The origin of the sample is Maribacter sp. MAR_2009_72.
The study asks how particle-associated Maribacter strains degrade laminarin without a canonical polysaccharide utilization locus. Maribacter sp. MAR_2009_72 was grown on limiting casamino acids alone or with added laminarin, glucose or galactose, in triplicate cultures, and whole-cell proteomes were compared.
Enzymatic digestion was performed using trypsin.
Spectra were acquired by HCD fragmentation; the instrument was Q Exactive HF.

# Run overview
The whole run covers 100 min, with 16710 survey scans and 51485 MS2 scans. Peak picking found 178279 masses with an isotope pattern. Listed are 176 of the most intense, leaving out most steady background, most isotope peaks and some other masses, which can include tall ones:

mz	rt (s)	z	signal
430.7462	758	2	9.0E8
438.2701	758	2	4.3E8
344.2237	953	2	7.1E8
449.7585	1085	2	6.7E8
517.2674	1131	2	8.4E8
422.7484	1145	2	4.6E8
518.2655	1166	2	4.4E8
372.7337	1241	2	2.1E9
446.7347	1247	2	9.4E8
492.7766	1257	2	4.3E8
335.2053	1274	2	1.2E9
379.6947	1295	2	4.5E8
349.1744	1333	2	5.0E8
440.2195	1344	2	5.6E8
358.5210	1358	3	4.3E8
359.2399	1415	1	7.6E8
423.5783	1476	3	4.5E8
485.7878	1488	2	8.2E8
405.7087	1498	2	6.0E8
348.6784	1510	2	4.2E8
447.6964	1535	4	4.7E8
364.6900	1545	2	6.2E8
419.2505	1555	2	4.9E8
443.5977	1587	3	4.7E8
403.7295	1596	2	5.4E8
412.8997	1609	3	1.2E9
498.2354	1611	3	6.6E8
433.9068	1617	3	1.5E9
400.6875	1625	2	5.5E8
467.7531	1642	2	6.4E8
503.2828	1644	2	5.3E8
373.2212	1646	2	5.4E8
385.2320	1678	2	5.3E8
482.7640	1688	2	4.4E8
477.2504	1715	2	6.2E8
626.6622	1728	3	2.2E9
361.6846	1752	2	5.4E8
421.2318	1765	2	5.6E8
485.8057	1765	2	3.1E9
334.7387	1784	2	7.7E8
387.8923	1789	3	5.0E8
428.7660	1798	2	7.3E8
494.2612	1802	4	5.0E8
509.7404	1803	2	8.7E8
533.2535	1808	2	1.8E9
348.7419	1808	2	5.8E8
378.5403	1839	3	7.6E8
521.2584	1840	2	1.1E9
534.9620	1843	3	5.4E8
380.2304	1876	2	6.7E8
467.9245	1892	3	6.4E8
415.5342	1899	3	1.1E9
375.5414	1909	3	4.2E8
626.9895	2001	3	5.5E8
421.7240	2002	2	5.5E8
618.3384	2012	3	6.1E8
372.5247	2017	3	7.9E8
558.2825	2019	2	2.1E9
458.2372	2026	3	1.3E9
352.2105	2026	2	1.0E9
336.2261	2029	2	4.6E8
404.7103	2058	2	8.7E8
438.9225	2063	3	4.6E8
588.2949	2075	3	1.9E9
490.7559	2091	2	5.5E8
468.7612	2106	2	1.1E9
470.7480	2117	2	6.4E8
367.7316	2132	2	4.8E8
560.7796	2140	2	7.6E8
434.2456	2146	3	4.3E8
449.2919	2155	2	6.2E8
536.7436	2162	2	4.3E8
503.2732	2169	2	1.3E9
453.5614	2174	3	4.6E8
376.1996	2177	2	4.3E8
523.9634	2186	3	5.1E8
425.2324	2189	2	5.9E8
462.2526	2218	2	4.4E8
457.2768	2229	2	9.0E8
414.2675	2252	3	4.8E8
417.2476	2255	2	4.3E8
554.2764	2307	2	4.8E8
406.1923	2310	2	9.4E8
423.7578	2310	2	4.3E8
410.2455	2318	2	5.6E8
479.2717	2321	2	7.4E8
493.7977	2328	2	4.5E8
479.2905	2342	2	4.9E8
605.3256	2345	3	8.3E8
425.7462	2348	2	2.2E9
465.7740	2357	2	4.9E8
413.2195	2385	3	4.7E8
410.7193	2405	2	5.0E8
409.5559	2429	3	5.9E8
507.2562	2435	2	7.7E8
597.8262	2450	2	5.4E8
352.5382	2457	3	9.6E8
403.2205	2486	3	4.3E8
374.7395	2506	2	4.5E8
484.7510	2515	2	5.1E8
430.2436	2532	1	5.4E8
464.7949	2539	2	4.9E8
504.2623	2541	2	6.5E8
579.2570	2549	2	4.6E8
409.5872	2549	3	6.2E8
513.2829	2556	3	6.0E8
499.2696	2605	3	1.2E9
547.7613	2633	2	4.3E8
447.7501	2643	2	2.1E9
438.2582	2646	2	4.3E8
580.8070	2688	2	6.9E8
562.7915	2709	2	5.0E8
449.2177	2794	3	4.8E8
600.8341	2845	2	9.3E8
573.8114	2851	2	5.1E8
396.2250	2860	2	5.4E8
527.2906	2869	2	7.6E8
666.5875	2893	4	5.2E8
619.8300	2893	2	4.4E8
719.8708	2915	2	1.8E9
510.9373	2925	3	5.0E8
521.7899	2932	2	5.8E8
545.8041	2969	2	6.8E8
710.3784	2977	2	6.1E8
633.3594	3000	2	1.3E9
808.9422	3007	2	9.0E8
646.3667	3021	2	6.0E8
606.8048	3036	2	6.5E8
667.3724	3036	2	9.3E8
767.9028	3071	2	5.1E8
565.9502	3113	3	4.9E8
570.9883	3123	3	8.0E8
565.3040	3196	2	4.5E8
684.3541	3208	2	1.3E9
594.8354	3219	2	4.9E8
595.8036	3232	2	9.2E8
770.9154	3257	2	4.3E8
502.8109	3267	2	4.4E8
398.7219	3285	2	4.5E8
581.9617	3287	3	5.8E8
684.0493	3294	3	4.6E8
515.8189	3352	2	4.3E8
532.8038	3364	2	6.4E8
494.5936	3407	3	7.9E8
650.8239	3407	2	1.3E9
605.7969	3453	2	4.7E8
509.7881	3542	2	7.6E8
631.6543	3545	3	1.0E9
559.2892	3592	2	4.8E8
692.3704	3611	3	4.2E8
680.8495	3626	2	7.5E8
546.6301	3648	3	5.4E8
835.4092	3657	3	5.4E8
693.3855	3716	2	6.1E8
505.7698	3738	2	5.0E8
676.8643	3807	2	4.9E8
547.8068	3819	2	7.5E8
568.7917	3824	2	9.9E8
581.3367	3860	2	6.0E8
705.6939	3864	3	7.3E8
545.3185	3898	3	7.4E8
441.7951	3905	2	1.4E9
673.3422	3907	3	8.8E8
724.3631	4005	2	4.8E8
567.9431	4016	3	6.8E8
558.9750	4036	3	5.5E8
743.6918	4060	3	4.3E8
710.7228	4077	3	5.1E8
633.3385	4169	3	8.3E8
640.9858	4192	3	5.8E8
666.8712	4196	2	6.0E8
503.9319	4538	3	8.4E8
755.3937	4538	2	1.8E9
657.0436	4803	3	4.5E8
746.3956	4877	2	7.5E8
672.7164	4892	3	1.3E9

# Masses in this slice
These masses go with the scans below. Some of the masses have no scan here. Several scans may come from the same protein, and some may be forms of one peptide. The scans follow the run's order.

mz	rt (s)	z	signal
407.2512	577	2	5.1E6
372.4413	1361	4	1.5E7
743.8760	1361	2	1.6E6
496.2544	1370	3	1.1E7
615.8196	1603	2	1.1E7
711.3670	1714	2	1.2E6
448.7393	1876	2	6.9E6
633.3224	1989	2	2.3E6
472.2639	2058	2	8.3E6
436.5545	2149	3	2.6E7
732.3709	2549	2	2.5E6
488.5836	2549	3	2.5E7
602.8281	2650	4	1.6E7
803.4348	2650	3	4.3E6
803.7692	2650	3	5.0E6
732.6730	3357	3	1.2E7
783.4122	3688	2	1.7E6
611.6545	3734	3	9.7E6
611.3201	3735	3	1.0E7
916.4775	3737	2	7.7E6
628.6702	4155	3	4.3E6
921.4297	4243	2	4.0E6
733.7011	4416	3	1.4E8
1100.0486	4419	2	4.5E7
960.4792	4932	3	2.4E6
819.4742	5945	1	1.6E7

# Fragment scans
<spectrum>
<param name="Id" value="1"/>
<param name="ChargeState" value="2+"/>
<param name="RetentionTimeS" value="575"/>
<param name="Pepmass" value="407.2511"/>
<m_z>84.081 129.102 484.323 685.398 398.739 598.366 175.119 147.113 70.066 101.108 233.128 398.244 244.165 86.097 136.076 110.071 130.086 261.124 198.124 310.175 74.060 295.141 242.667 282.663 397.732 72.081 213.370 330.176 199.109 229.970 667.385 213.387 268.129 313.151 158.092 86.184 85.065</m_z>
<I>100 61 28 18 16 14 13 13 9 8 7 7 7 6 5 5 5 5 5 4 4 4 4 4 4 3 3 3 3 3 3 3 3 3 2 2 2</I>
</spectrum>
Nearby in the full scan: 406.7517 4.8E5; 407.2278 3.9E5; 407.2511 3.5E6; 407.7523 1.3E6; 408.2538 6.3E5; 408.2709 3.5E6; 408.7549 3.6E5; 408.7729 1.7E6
Candidate peptides:
* KSNPIVR (80%)
Marked peaks:
- 70.066: immonium P
- 72.081: immonium V
- 84.081: immonium K-NH3
- 86.097: immonium L/I
- 101.108: a1
- 158.092: y1-NH3
- 175.119: y1
- 198.124: b2-H2O
- 199.109: b2-NH3
- 242.667: y4²⁺
- 313.151: b3-NH3
- 330.176: b3
- 398.244: parent-H2O²⁺
- 398.739: parent-NH3²⁺
- 484.323: y4
- 598.366: y5
- 667.385: y6-H2O
- 685.398: y6

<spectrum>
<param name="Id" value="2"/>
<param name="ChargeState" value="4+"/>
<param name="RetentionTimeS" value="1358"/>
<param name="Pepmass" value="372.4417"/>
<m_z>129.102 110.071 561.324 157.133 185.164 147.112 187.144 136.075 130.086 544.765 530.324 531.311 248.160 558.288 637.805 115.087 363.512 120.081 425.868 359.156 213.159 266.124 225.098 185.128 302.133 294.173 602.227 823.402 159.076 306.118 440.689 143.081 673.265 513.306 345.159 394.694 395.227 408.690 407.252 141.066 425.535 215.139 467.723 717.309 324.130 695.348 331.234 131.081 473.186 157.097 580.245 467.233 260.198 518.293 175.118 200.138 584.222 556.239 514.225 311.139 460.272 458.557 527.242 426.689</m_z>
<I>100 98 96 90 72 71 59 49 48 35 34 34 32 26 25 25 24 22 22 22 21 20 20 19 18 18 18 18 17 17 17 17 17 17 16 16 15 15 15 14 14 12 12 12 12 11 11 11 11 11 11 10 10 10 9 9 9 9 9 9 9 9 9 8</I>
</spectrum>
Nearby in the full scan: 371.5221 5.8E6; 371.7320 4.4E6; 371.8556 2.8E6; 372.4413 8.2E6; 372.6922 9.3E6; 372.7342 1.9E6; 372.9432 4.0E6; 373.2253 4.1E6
Candidate peptides:
* IVGEHQGAHYFTK (99%)
Marked peaks:
- 110.071: immonium H
- 120.081: immonium F
- 129.102: y1-H2O
- 130.086: y1-NH3
- 136.075: immonium Y
- 147.112: y1
- 185.164: a2
- 213.159: b2
- 248.160: y2
- 266.124: internal-GAH
- 306.118: internal-GEH-H2O
- 324.130: internal-GEH
- 363.512: y9³⁺
- 395.227: y3
- 425.535: y11³⁺
- 458.557: y12³⁺
- 467.233: y8-H2O²⁺
- 467.723: y8-NH3²⁺
- 544.765: y9²⁺
- 558.288: y4
- 637.805: y11²⁺
- 695.348: y5
- 823.402: y7

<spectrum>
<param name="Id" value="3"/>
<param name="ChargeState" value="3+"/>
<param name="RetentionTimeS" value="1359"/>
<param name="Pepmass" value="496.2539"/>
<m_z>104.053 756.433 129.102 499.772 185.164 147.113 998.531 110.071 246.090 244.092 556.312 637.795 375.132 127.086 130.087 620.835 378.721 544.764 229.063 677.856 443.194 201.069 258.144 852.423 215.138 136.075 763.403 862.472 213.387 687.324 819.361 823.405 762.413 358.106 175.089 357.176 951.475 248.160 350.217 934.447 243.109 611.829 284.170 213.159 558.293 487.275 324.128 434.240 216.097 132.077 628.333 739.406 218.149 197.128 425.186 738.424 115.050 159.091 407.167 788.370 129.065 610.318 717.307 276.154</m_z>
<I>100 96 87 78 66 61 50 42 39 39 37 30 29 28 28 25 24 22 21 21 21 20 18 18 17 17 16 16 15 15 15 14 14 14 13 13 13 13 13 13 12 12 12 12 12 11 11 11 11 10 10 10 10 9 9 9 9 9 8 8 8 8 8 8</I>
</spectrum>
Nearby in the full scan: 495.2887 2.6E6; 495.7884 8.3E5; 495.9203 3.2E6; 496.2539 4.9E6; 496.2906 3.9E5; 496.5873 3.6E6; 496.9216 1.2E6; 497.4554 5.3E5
The same neutral mass as scan 2, in a different charge state and at about the same time. Shared peaks include scan 2's b2, y1, y2, y4, y7, y9²⁺ and y11²⁺.
Candidate peptides:
* IVGEHQGAHYFTK (99%)
Marked peaks:
- 110.071: immonium H
- 129.102: y1-H2O
- 130.087: y1-NH3
- 136.075: immonium Y
- 147.113: y1
- 185.164: a2
- 213.159: b2
- 248.160: y2
- 324.128: internal-GEH
- 544.764: y9²⁺
- 558.293: y4
- 637.795: y11²⁺
- 687.324: y12²⁺
- 823.405: y7
- 934.447: y8-NH3
- 951.475: y8

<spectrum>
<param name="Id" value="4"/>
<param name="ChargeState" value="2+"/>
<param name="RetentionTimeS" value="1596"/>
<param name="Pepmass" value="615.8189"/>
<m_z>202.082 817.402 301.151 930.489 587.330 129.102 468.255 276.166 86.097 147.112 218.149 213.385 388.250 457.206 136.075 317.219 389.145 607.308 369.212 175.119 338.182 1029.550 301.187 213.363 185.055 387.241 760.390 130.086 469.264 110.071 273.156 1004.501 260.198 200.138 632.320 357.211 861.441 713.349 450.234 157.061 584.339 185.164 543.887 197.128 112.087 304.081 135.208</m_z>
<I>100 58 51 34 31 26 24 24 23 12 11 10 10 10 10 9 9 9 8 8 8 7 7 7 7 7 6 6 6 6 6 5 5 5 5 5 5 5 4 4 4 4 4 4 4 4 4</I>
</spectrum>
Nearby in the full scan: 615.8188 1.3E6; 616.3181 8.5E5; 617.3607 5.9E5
Candidate peptides:
* SNVIGQDEAVAK (99%)
Marked peaks:
- 86.097: immonium L/I
- 129.102: y1-H2O
- 130.086: y1-NH3
- 147.112: y1
- 185.055: b2-NH3
- 200.138: y2-H2O
- 202.082: b2
- 218.149: y2
- 273.156: a3
- 301.151: b3
- 317.219: y3
- 388.250: y4
- 607.308: parent-NH3²⁺
- 632.320: y6
- 760.390: y7
- 817.402: y8
- 930.489: y9
- 1029.550: y10

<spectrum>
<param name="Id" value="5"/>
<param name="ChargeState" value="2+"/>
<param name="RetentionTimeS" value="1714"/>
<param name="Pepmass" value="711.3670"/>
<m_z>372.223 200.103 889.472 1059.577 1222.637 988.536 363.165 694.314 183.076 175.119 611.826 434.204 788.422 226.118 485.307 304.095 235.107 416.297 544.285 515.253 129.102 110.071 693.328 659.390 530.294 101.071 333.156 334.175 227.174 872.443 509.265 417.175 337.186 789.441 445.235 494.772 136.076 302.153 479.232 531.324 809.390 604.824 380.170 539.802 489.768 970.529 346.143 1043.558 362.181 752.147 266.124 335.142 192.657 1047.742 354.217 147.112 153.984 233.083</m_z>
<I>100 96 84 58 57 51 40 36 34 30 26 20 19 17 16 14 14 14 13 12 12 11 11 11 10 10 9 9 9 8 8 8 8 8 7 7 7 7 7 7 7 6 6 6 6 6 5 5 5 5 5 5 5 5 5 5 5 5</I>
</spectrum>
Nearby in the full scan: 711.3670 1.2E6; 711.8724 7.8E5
Candidate peptides:
* AQYAVTEQDLKR (90%)
Marked peaks:
- 101.071: immonium Q
- 136.076: immonium Y
- 175.119: y1
- 183.076: b2-NH3
- 200.103: b2
- 235.107: internal-YA
- 334.175: internal-YAV
- 346.143: b3-NH3
- 363.165: b3
- 416.297: y3
- 417.175: b4-NH3
- 434.204: b4
- 445.235: y7²⁺
- 494.772: y8²⁺
- 515.253: b5-H2O
- 530.294: y9²⁺
- 531.324: y4
- 611.826: y10²⁺
- 659.390: y5
- 788.422: y6
- 872.443: y7-NH3
- 889.472: y7
- 970.529: y8-H2O
- 988.536: y8
- 1059.577: y9
- 1222.637: y10

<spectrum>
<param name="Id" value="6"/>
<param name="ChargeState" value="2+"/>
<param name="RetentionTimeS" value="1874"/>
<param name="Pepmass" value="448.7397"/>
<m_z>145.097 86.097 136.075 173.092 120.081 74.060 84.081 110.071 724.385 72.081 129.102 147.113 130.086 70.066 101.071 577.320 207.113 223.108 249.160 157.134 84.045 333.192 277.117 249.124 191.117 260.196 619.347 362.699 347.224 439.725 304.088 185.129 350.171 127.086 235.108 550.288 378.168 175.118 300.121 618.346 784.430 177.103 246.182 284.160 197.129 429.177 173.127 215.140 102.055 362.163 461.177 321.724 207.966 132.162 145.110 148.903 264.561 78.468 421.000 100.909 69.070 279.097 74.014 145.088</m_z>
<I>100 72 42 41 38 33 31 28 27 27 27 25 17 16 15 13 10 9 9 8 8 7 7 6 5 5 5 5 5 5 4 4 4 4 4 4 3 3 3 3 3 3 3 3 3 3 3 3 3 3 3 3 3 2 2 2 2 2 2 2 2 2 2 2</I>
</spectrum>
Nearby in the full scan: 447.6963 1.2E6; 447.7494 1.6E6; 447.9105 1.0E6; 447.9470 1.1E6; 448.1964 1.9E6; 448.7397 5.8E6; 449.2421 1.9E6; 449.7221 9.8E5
Candidate peptides:
* TAFETSLK (99%)
Marked peaks:
- 74.060: a1
- 84.045: immonium E-H2O
- 84.081: immonium K-NH3
- 86.097: immonium L/I
- 102.055: immonium E
- 120.081: immonium F
- 129.102: y1-H2O
- 130.086: y1-NH3
- 145.097: a2
- 147.113: y1
- 173.092: b2
- 249.124: internal-FE-CO
- 260.196: y2
- 277.117: internal-FE
- 347.224: y3
- 362.699: y6²⁺
- 378.168: internal-FET
- 577.320: y5
- 724.385: y6

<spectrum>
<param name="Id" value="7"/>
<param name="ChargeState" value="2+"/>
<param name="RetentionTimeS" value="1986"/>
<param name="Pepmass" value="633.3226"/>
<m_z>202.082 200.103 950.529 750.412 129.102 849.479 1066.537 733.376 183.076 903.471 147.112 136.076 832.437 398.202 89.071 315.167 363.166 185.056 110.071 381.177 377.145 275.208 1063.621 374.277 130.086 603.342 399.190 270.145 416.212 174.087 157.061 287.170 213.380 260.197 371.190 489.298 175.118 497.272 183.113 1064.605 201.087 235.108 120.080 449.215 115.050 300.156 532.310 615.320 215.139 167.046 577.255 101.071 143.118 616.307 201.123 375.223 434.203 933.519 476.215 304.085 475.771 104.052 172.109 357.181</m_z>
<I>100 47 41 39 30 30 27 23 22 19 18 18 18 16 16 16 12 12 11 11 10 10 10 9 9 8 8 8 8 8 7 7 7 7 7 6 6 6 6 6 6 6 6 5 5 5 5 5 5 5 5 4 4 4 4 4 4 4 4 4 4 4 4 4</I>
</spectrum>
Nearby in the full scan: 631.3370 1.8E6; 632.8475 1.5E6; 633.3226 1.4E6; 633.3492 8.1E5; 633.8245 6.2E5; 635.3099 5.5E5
Compared with scan 5, the neutral mass is about 156.09 Da lighter. The peaks in common include scan 5's b2, b3 and b4. Shifted by that mass: that scan's y7 to 733.376 (y6 here), y8 to 832.437 (y7 here), y9 to 903.471 (y8 here), y10 to 1066.537 (y9 here).
Candidate peptides:
* AQYAVTEQDLK (99%)
Marked peaks:
- 101.071: immonium Q
- 129.102: y1-H2O
- 130.086: y1-NH3
- 136.076: immonium Y
- 147.112: y1
- 172.109: a2
- 183.076: b2-NH3
- 200.103: b2
- 260.197: y2
- 363.166: b3
- 375.223: y3
- 434.203: b4
- 616.307: b6-H2O
- 733.376: y6
- 832.437: y7
- 903.471: y8
- 1066.537: y9
Likely also present: SNLTVFNDVKK [z=2] - b2 202.082, y2 275.208, b3 315.167, y3 374.277, b4 416.212, y5 603.342, y6 750.412, y7 849.479, y8 950.529

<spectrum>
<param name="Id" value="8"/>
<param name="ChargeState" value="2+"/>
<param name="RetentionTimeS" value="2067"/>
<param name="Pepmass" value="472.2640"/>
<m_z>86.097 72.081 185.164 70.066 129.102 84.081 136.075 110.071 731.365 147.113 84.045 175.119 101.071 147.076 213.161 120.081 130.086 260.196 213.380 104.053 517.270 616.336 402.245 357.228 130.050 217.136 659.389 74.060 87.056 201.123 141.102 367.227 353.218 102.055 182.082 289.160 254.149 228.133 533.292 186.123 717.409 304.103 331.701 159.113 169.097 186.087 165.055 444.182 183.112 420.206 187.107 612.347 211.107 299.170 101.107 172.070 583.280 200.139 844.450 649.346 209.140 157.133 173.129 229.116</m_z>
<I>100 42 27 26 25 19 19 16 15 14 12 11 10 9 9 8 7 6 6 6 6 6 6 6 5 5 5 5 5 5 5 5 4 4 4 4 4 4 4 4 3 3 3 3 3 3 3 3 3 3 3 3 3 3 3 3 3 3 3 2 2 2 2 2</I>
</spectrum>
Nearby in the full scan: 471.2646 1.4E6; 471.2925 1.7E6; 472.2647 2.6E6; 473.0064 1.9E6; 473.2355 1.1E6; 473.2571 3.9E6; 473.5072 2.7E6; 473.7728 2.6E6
Candidate peptides:
* VLDVDVQR (99%)
Marked peaks:
- 72.081: immonium V
- 84.045: immonium Q-NH3
- 86.097: immonium L/I
- 101.071: immonium Q
- 175.119: y1
- 185.164: a2
- 200.139: internal-VQ-CO
- 201.123: internal-LD-CO
- 213.161: b2
- 228.133: internal-VQ
- 229.116: internal-LD
- 402.245: y3
- 517.270: y4
- 616.336: y5
- 731.365: y6
- 844.450: y7

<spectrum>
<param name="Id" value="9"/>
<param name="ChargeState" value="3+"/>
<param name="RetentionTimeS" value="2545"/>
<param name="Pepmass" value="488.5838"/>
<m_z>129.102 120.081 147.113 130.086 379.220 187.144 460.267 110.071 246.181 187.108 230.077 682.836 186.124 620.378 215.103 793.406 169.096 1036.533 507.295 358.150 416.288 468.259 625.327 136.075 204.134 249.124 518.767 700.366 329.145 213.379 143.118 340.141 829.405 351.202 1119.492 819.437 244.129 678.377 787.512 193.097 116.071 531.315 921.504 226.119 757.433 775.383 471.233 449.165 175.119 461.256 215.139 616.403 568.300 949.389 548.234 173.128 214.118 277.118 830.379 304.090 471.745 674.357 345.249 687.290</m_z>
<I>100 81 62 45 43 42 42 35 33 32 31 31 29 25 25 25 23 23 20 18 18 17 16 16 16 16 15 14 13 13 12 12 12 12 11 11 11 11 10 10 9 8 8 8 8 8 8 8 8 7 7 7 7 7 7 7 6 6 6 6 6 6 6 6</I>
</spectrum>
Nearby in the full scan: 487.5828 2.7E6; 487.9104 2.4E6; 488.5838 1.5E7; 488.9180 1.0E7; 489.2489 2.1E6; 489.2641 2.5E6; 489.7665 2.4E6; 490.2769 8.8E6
Candidate peptides:
* VDNVDKDFDAVVK (99%)
Marked peaks:
- 120.081: immonium F
- 129.102: y1-H2O
- 130.086: y1-NH3
- 147.113: y1
- 173.128: y3²⁺
- 186.124: internal-NV-CO
- 187.108: a2
- 214.118: internal-NV
- 215.103: b2
- 230.077: internal-DN
- 244.129: internal-DK
- 246.181: y2
- 329.145: b3
- 345.249: y3
- 416.288: y4
- 449.165: internal-DFDA
- 461.256: y8²⁺
- 518.767: y9²⁺
- 531.315: y5
- 568.300: y10²⁺
- 625.327: y11²⁺
- 678.377: y6
- 682.836: y12²⁺
- 793.406: y7
- 921.504: y8
- 1036.533: y9
- 1119.492: b10

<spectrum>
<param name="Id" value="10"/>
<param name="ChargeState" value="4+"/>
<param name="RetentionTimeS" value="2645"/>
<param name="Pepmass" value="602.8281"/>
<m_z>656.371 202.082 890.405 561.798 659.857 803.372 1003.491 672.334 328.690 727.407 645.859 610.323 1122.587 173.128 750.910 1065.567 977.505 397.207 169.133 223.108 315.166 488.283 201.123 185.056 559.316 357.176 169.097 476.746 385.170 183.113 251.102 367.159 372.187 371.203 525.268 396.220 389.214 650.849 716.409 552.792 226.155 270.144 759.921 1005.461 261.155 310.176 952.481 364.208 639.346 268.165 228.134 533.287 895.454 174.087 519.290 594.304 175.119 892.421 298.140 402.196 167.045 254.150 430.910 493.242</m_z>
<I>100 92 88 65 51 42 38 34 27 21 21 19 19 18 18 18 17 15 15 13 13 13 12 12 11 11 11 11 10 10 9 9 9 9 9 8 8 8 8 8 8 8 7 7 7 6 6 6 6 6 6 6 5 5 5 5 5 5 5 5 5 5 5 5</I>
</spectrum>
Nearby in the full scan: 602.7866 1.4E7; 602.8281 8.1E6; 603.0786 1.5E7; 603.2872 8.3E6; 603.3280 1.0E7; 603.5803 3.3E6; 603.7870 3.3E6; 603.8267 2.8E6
Candidate peptides:
* KTQGHTEIGLGPVISYAPAVQNK (99%)
Marked peaks:
- 169.097: internal-AP
- 173.128: internal-IS-CO
- 183.113: internal-IS-H2O
- 201.123: internal-IS
- 223.108: internal-SY-CO
- 228.134: internal-VQ
- 251.102: internal-SY
- 254.150: internal-GPV
- 261.155: y2
- 268.165: internal-LGP
- 328.690: y6²⁺
- 364.208: y7²⁺
- 371.203: y3-H2O
- 372.187: y3-NH3
- 389.214: y3
- 476.746: b9²⁺
- 488.283: y4
- 533.287: b10²⁺
- 552.792: b11-H2O²⁺
- 559.316: y5
- 561.798: b11²⁺
- 610.323: b12²⁺
- 639.346: y6-NH3
- 650.849: b13-H2O²⁺
- 656.371: y6
- 659.857: b13²⁺
- 727.407: y7
- 750.910: b15-H2O²⁺
- 759.921: b15²⁺
- 895.454: b8
- 952.481: b9
- 977.505: y9
- 1065.567: b10
- 1122.587: b11
Likely also present: SNLSMFQSYK [z=2] - b2 202.082, y2 310.176, b3 315.166, y3 397.207, b4 402.196, y4 525.268, y5 672.334, y6 803.372, y7 890.405, y8 1003.491

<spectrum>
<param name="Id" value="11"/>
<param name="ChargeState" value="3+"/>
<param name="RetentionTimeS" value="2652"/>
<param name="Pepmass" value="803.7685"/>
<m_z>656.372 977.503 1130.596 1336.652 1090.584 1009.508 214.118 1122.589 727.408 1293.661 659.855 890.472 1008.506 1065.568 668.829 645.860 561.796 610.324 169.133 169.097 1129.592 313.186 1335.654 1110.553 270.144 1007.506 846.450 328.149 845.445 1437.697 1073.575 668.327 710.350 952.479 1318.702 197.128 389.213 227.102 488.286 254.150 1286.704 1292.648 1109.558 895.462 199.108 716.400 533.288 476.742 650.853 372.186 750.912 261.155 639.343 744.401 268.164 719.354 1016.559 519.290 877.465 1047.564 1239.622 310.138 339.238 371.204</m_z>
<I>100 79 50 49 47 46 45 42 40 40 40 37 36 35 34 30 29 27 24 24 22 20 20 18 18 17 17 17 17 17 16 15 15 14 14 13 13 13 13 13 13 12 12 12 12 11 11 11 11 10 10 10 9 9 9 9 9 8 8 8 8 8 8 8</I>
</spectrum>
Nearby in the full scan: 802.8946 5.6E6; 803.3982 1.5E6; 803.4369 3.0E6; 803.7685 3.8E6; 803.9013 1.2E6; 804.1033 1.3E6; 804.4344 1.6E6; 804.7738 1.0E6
Candidate peptides:
* KTQGHTEIGLGPVISYAPAVQNK via the M+1 peak (99%)
Marked peaks:
- 169.097: internal-AP
- 169.133: internal-PV-CO
- 197.128: internal-PV
- 254.150: internal-GPV
- 261.155: y2
- 268.164: internal-LGP
- 371.204: y3-H2O
- 372.186: y3-NH3
- 389.213: y3
- 476.742: b9²⁺
- 488.286: y4
- 533.288: b10²⁺
- 561.796: b11²⁺
- 610.324: b12²⁺
- 639.343: y6-NH3
- 650.853: b13-H2O²⁺
- 656.372: y6
- 659.855: b13²⁺
- 716.400: b14²⁺
- 727.408: y7
- 750.912: b15-H2O²⁺
- 890.472: y8
- 895.462: b8
- 952.479: b9
- 977.503: y9
- 1047.564: b10-H2O
- 1065.568: b10
- 1090.584: y10
- 1122.589: b11
- 1286.704: y12
- 1318.702: b13

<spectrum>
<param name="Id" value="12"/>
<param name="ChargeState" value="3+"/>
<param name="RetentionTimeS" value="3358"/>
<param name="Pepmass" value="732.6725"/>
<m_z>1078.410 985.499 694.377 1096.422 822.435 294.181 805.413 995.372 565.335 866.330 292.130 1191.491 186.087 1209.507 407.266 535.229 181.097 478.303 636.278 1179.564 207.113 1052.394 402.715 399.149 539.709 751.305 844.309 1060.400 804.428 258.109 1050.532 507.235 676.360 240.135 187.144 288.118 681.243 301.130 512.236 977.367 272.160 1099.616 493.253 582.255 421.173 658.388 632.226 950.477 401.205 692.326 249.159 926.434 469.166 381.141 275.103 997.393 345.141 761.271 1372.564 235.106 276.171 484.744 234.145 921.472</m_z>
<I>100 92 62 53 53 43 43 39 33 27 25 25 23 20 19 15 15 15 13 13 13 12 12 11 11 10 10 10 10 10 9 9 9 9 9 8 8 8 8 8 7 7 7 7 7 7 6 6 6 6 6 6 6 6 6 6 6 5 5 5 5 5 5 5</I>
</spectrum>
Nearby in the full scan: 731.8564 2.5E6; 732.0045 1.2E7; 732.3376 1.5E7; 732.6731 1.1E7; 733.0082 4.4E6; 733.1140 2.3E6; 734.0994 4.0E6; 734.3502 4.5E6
Candidate peptides: no confident match

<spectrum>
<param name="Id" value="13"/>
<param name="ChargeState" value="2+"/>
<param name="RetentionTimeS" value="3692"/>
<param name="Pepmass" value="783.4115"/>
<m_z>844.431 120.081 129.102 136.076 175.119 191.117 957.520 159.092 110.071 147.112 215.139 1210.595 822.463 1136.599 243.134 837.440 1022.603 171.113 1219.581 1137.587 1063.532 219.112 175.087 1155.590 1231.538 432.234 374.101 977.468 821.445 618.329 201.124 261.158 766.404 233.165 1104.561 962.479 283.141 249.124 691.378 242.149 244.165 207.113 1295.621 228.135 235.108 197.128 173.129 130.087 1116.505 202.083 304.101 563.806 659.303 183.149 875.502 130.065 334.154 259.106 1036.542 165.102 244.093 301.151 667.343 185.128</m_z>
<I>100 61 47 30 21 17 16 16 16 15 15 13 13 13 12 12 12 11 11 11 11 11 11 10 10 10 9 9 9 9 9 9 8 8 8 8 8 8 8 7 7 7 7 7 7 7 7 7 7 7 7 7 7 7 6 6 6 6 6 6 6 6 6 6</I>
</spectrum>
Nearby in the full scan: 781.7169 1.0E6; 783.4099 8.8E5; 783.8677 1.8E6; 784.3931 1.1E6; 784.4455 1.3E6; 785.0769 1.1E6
Candidate peptides:
* EIIFTGDVLNTTSR (90%)
Marked peaks:
- 120.081: immonium F
- 175.119: y1
- 215.139: a2
- 243.134: b2
- 691.378: y6
- 962.479: y9
- 1063.532: y10
- 1210.595: y11

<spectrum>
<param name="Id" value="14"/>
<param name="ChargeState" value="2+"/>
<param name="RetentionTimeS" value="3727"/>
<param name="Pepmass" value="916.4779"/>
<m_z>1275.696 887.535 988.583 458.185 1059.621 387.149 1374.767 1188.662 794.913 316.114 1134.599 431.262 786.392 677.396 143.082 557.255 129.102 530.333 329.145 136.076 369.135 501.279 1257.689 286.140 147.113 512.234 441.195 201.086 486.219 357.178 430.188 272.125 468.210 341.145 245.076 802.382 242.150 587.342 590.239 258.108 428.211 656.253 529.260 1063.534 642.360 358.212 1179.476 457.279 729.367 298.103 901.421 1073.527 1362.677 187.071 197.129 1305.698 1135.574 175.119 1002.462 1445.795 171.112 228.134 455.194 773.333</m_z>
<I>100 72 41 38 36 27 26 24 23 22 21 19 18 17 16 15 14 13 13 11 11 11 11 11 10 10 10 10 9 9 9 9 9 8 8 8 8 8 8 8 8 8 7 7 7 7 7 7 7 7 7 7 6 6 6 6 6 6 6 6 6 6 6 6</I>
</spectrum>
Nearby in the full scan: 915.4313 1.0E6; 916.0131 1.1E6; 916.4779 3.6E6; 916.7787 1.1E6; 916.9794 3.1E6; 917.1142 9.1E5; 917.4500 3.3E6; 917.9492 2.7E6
Candidate peptides:
* AAEDAVSEATPIFVNAVK (99%)
Marked peaks:
- 129.102: y1-H2O
- 143.082: b2
- 147.113: y1
- 171.112: internal-AV
- 187.071: internal-DA
- 201.086: internal-AE
- 245.076: internal-ED
- 272.125: b3
- 286.140: internal-DAV
- 298.103: internal-AED-H2O
- 316.114: internal-AED
- 358.212: internal-PIF
- 387.149: b4
- 431.262: y4
- 457.279: internal-PIFV
- 458.185: b5
- 529.260: a6
- 530.333: y5
- 557.255: b6
- 642.360: internal-PIFVNA
- 677.396: y6
- 773.333: b8
- 887.535: y8
- 988.583: y9
- 1059.621: y10
- 1188.662: y11
- 1257.689: y12-H2O
- 1275.696: y12
- 1374.767: y13
- 1445.795: y14

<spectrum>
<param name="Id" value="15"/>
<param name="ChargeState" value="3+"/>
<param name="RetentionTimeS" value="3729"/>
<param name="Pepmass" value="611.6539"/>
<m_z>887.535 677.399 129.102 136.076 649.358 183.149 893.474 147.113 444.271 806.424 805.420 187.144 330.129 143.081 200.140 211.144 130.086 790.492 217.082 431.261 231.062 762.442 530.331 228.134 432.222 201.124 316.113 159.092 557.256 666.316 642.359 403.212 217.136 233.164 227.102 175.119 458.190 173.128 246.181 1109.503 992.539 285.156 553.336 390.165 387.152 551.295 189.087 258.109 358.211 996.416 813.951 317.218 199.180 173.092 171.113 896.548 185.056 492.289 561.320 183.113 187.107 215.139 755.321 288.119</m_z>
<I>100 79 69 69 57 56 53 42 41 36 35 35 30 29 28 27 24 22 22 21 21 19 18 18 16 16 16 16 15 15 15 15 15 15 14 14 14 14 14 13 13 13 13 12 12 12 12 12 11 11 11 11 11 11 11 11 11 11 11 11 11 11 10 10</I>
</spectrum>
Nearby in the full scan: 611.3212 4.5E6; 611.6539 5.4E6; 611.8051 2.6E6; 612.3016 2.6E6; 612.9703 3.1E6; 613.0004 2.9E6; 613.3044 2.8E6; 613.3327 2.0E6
Candidate peptides:
* AAEDAVSEATPIFVNAVK via the M+1 peak (99%)
Marked peaks:
- 129.102: y1-H2O
- 130.086: y1-NH3
- 143.081: b2
- 147.113: y1
- 246.181: y2
- 285.156: internal-VNA
- 288.119: internal-SEA
- 316.113: internal-AED
- 317.218: y3
- 358.211: internal-PIF
- 387.152: b4
- 431.261: y4
- 432.222: internal-FVNA
- 444.271: y8²⁺
- 458.190: b5
- 530.331: y5
- 557.256: b6
- 642.359: internal-PIFVNA
- 677.399: y6
- 755.321: b8-H2O
- 887.535: y8

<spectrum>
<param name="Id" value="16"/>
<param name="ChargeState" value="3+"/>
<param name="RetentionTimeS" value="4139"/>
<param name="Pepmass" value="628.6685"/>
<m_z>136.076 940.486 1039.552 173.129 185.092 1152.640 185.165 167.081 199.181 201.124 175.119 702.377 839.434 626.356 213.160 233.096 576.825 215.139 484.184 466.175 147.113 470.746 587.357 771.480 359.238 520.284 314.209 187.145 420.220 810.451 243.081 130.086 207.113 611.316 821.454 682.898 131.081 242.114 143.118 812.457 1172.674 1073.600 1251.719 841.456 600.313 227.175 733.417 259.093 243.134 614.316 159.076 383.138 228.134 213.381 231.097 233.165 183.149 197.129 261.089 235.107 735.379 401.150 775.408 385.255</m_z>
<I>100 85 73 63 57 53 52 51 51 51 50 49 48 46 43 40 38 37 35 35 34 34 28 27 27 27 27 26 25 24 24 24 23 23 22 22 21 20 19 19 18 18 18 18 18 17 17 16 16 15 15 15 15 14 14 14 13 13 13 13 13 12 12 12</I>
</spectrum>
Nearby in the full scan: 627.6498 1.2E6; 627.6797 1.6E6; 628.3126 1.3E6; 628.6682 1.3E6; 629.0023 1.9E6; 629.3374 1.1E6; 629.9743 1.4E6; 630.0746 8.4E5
Candidate peptides:
* EMGTTLVIVTHDLDLAR (99%)
Marked peaks:
- 175.119: y1
- 233.096: a2
- 243.081: b2-H2O
- 261.089: b2
- 314.209: internal-TLV
- 359.238: y3
- 401.150: b4-H2O
- 420.220: y7²⁺
- 470.746: y8²⁺
- 520.284: y9²⁺
- 576.825: y10²⁺
- 587.357: y5
- 626.356: y11²⁺
- 682.898: y12²⁺
- 702.377: y6
- 733.417: y13²⁺
- 812.457: y15²⁺
- 839.434: y7
- 940.486: y8
- 1039.552: y9
- 1152.640: y10
- 1251.719: y11

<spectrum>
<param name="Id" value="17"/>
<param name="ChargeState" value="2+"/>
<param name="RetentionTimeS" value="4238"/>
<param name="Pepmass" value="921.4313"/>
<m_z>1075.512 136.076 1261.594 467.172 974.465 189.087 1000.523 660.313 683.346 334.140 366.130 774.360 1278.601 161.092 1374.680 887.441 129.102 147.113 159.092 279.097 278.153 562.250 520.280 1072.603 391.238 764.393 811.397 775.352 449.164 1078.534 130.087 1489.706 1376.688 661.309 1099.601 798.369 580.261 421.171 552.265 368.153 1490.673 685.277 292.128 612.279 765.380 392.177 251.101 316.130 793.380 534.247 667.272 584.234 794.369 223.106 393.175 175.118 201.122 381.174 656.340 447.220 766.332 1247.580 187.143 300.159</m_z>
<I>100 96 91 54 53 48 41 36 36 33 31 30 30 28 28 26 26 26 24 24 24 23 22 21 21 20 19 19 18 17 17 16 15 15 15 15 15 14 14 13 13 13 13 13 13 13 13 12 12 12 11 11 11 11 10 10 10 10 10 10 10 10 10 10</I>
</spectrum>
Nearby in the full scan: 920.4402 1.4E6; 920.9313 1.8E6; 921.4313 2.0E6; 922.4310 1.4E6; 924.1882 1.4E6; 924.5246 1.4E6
Candidate peptides:
* TSYDLWTYQYEIMK via the M+1 peak (99%)
Marked peaks:
- 129.102: y1-H2O
- 130.087: y1-NH3
- 136.076: immonium Y
- 147.113: y1
- 159.092: immonium W
- 161.092: a2
- 189.087: b2
- 223.106: internal-SY-CO
- 251.101: internal-SY
- 278.153: y2
- 279.097: internal-YD
- 292.128: internal-YQ
- 334.140: b3-H2O
- 366.130: internal-SYD
- 391.238: y3
- 393.175: internal-TYQ
- 421.171: internal-QYE
- 449.164: b4-H2O
- 467.172: b4
- 520.280: y4
- 552.265: a5
- 562.250: b5-H2O
- 580.261: b5
- 584.234: internal-YQYE
- 683.346: y5
- 766.332: b6
- 794.369: y6-NH3
- 811.397: y6
- 974.465: y7
- 1075.512: y8
- 1261.594: y9
- 1374.680: y10
- 1489.706: y11

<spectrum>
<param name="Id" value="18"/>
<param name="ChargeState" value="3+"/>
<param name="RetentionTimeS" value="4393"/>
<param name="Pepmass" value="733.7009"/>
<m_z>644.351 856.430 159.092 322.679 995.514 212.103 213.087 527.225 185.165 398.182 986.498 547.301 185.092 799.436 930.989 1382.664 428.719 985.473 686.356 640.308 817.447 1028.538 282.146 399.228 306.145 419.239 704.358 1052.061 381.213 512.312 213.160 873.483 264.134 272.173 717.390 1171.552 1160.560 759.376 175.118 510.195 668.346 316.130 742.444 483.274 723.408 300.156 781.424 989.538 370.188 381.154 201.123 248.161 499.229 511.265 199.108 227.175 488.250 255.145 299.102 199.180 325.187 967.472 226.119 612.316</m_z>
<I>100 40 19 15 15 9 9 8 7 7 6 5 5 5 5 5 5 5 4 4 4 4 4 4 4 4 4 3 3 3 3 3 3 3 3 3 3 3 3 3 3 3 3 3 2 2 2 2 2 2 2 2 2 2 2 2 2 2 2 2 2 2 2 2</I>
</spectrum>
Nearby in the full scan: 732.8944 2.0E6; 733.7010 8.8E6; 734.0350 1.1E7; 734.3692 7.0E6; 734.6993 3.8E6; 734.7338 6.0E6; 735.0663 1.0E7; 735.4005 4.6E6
Candidate peptides:
* TGFPTTVLPNWEPDPGAFPR (99%)
Marked peaks:
- 159.092: immonium W
- 175.118: y1
- 185.092: internal-PD-CO
- 185.165: internal-VL-CO
- 199.108: internal-PT
- 201.123: internal-TV
- 212.103: internal-PN
- 213.087: internal-PD
- 213.160: internal-VL
- 226.119: internal-PGA
- 255.145: y2-NH3
- 272.173: y2
- 282.146: internal-PTT-H2O
- 300.156: internal-PTT
- 306.145: b3
- 316.130: internal-WE
- 322.679: y6²⁺
- 325.187: internal-LPN
- 398.182: internal-PNW
- 419.239: y3
- 428.719: y8²⁺
- 511.265: internal-LPNW
- 527.225: internal-PNWE
- 547.301: y5
- 644.351: y6
- 686.356: b7-H2O
- 704.358: b7
- 759.376: y7
- 799.436: b8-H2O
- 817.447: b8
- 856.430: y8
- 967.472: y9-H2O
- 985.473: y9
- 1028.538: b10
- 1171.552: y10
- 1382.664: y12

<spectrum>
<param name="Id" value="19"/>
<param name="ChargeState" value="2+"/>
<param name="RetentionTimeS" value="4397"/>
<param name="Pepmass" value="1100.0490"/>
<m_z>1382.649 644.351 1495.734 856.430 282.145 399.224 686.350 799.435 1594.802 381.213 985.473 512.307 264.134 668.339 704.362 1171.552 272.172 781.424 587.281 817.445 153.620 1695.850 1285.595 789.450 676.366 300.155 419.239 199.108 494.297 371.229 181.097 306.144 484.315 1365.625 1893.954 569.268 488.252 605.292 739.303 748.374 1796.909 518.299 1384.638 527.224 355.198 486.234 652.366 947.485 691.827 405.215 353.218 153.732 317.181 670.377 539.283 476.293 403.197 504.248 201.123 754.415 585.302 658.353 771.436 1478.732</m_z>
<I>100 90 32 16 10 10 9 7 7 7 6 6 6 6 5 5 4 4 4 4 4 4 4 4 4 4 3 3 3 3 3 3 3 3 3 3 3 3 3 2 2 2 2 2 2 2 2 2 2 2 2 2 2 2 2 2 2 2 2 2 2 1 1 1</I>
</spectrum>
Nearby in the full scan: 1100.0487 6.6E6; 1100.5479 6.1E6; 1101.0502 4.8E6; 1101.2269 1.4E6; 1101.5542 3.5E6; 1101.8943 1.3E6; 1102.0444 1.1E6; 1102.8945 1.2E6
The same neutral mass as scan 18, in a different charge state and at about the same time. Recurring here: scan 18's b8, y2, y3, y6, y8, y9, y10 and y12.
Candidate peptides:
* TGFPTTVLPNWEPDPGAFPR (99%)
Marked peaks:
- 181.097: internal-PT-H2O
- 199.108: internal-PT
- 201.123: internal-TV
- 272.172: y2
- 282.145: internal-PTT-H2O
- 300.155: internal-PTT
- 306.144: b3
- 399.224: internal-PTTV
- 403.197: b4
- 419.239: y3
- 486.234: b5-H2O
- 504.248: b5
- 512.307: internal-PTTVL
- 527.224: internal-PNWE
- 587.281: b6-H2O
- 605.292: b6
- 644.351: y6
- 676.366: a7
- 686.350: b7-H2O
- 691.827: y12²⁺
- 704.362: b7
- 739.303: internal-PNWEPD
- 748.374: y13²⁺
- 789.450: a8
- 799.435: b8-H2O
- 817.445: b8
- 856.430: y8
- 947.485: y17²⁺
- 985.473: y9
- 1171.552: y10
- 1285.595: y11
- 1365.625: y12-NH3
- 1382.649: y12
- 1495.734: y13
- 1594.802: y14
- 1695.850: y15
- 1796.909: y16
- 1893.954: y17

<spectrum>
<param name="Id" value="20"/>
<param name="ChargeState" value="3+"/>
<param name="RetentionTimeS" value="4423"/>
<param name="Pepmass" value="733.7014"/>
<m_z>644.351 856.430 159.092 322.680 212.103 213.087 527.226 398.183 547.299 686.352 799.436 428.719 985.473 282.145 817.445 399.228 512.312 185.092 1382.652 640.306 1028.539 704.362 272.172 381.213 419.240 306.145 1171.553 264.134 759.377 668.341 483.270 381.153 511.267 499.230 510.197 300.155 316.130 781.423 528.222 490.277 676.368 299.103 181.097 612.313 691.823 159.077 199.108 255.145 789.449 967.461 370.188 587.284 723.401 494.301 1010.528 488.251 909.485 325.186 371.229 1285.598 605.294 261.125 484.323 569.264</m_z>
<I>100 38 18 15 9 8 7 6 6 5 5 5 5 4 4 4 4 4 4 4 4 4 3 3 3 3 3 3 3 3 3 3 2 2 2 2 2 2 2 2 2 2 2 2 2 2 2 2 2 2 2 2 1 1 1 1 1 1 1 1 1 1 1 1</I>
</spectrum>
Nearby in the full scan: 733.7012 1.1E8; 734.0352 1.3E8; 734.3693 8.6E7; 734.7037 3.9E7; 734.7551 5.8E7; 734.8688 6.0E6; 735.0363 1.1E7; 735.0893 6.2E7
The same neutral mass as scan 19, in a different charge state and at about the same time. Shared peaks include that scan's y3, y6, y8, y9, y10, y11, y12 and y12²⁺.
Candidate peptides:
* TGFPTTVLPNWEPDPGAFPR (99%)
Marked peaks:
- 159.077: b2
- 159.092: immonium W
- 181.097: internal-PT-H2O
- 185.092: internal-PD-CO
- 199.108: internal-PT
- 212.103: internal-PN
- 213.087: internal-PD
- 255.145: y2-NH3
- 272.172: y2
- 282.145: internal-PTT-H2O
- 300.155: internal-PTT
- 306.145: b3
- 316.130: internal-WE
- 322.680: y6²⁺
- 325.186: internal-LPN
- 398.183: internal-PNW
- 419.240: y3
- 428.719: y8²⁺
- 490.277: y4
- 511.267: internal-LPNW
- 512.312: internal-PTTVL
- 527.226: internal-PNWE
- 547.299: y5
- 587.284: b6-H2O
- 605.294: b6
- 644.351: y6
- 676.368: a7
- 686.352: b7-H2O
- 691.823: y12²⁺
- 704.362: b7
- 759.377: y7
- 789.449: a8
- 799.436: b8-H2O
- 817.445: b8
- 856.430: y8
- 967.461: y9-H2O
- 985.473: y9
- 1010.528: b10-H2O
- 1028.539: b10
- 1171.553: y10
- 1285.598: y11
- 1382.652: y12

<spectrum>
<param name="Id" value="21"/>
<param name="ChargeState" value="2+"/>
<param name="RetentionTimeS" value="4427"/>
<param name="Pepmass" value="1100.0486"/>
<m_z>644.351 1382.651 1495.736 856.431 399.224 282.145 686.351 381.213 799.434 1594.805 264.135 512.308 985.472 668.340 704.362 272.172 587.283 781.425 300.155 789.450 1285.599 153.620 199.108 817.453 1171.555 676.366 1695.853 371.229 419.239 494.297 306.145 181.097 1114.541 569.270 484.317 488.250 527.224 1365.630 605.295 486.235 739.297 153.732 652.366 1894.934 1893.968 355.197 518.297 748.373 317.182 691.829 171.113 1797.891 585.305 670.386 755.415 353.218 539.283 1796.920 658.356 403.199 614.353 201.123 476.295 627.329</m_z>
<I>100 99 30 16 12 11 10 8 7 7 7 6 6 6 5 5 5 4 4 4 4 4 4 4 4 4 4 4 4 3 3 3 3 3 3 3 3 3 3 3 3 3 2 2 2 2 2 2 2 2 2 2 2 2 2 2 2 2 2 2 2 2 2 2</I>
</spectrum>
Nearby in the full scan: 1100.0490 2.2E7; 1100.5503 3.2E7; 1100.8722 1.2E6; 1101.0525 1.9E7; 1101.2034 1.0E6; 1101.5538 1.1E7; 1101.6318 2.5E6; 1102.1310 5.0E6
Same neutral mass as scan 20, in a different charge state and at about the same time. Recurring here: scan 20's y3, y6, y8, y9, y10, y11, y12 and y12²⁺.
Candidate peptides:
* TGFPTTVLPNWEPDPGAFPR (99%)
Marked peaks:
- 171.113: internal-PT-CO
- 181.097: internal-PT-H2O
- 199.108: internal-PT
- 201.123: internal-TV
- 272.172: y2
- 282.145: internal-PTT-H2O
- 300.155: internal-PTT
- 306.145: b3
- 399.224: internal-PTTV
- 403.199: b4
- 419.239: y3
- 486.235: b5-H2O
- 512.308: internal-PTTVL
- 527.224: internal-PNWE
- 587.283: b6-H2O
- 605.295: b6
- 627.329: y6-NH3
- 644.351: y6
- 676.366: a7
- 686.351: b7-H2O
- 691.829: y12²⁺
- 704.362: b7
- 748.373: y13²⁺
- 789.450: a8
- 799.434: b8-H2O
- 817.453: b8
- 856.431: y8
- 985.472: y9
- 1171.555: y10
- 1285.599: y11
- 1365.630: y12-NH3
- 1382.651: y12
- 1495.736: y13
- 1594.805: y14
- 1695.853: y15
- 1893.968: y17

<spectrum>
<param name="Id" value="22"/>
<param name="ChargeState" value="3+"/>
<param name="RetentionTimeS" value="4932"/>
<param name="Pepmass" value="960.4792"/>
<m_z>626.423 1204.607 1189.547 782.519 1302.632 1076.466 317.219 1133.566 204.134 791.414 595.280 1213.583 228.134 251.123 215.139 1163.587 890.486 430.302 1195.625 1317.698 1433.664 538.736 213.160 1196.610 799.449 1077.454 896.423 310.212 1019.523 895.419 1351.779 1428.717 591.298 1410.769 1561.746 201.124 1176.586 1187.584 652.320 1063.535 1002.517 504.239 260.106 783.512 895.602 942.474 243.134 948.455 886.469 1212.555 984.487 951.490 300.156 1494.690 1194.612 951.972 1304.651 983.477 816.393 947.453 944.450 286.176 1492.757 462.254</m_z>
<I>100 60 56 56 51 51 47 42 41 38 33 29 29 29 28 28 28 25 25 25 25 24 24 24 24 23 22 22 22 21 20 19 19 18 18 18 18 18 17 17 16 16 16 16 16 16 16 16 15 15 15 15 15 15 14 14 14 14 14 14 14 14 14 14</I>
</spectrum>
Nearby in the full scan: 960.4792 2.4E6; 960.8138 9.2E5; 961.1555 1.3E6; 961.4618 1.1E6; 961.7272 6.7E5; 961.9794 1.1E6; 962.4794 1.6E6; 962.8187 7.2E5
Candidate peptides:
* NRIDESTMELLMQLANEVSLEDSIK via the M+1 peak (99%)
Marked peaks:
- 462.254: y4
- 538.736: b9²⁺
- 591.298: y5
- 595.280: b10²⁺
- 791.414: y7
- 816.393: b7
- 890.486: y8
- 1019.523: y9
- 1076.466: b9
- 1133.566: y10
- 1187.584: y11-NH3
- 1189.547: b10
- 1204.607: y11
- 1302.632: b11
- 1304.651: y23²⁺
- 1317.698: y12
- 1428.717: y13-NH3
- 1433.664: b12
- 1561.746: b13

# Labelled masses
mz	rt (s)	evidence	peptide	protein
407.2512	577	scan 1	KSNPIVR (uncertain)	-
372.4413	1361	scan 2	IVGEHQGAHYFTK	-
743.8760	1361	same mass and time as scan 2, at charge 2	IVGEHQGAHYFTK	-
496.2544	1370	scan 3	IVGEHQGAHYFTK	-
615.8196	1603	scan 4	SNVIGQDEAVAK	-
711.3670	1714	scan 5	AQYAVTEQDLKR	TolC family protein (A0ABU7IP15)
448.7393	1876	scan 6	TAFETSLK	-
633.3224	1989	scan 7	AQYAVTEQDLK	TolC family protein (A0ABU7IP15)
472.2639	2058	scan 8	VLDVDVQR	-
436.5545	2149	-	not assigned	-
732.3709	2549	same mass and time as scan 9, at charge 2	VDNVDKDFDAVVK	-
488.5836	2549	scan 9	VDNVDKDFDAVVK	-
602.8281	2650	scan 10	KTQGHTEIGLGPVISYAPAVQNK	-
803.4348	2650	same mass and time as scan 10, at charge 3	KTQGHTEIGLGPVISYAPAVQNK	-
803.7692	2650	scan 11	KTQGHTEIGLGPVISYAPAVQNK via the M+1 peak	-
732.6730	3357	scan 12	not assigned	-
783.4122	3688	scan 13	EIIFTGDVLNTTSR	-
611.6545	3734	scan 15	AAEDAVSEATPIFVNAVK via the M+1 peak	-
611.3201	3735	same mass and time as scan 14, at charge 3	AAEDAVSEATPIFVNAVK	-
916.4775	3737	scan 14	AAEDAVSEATPIFVNAVK	-
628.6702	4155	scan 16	EMGTTLVIVTHDLDLAR	-
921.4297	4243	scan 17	TSYDLWTYQYEIMK via the M+1 peak	-
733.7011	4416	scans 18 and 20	TGFPTTVLPNWEPDPGAFPR	-
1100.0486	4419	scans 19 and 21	TGFPTTVLPNWEPDPGAFPR	-
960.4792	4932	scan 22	NRIDESTMELLMQLANEVSLEDSIK via the M+1 peak	-
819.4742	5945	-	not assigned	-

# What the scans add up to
- Scans 5 and 7: 2 peptides of TolC family protein (V1I91_01380, A0ABU7IP15, Maribacter cobaltidurans). These scans cover residues 158-169 of its 455 residues.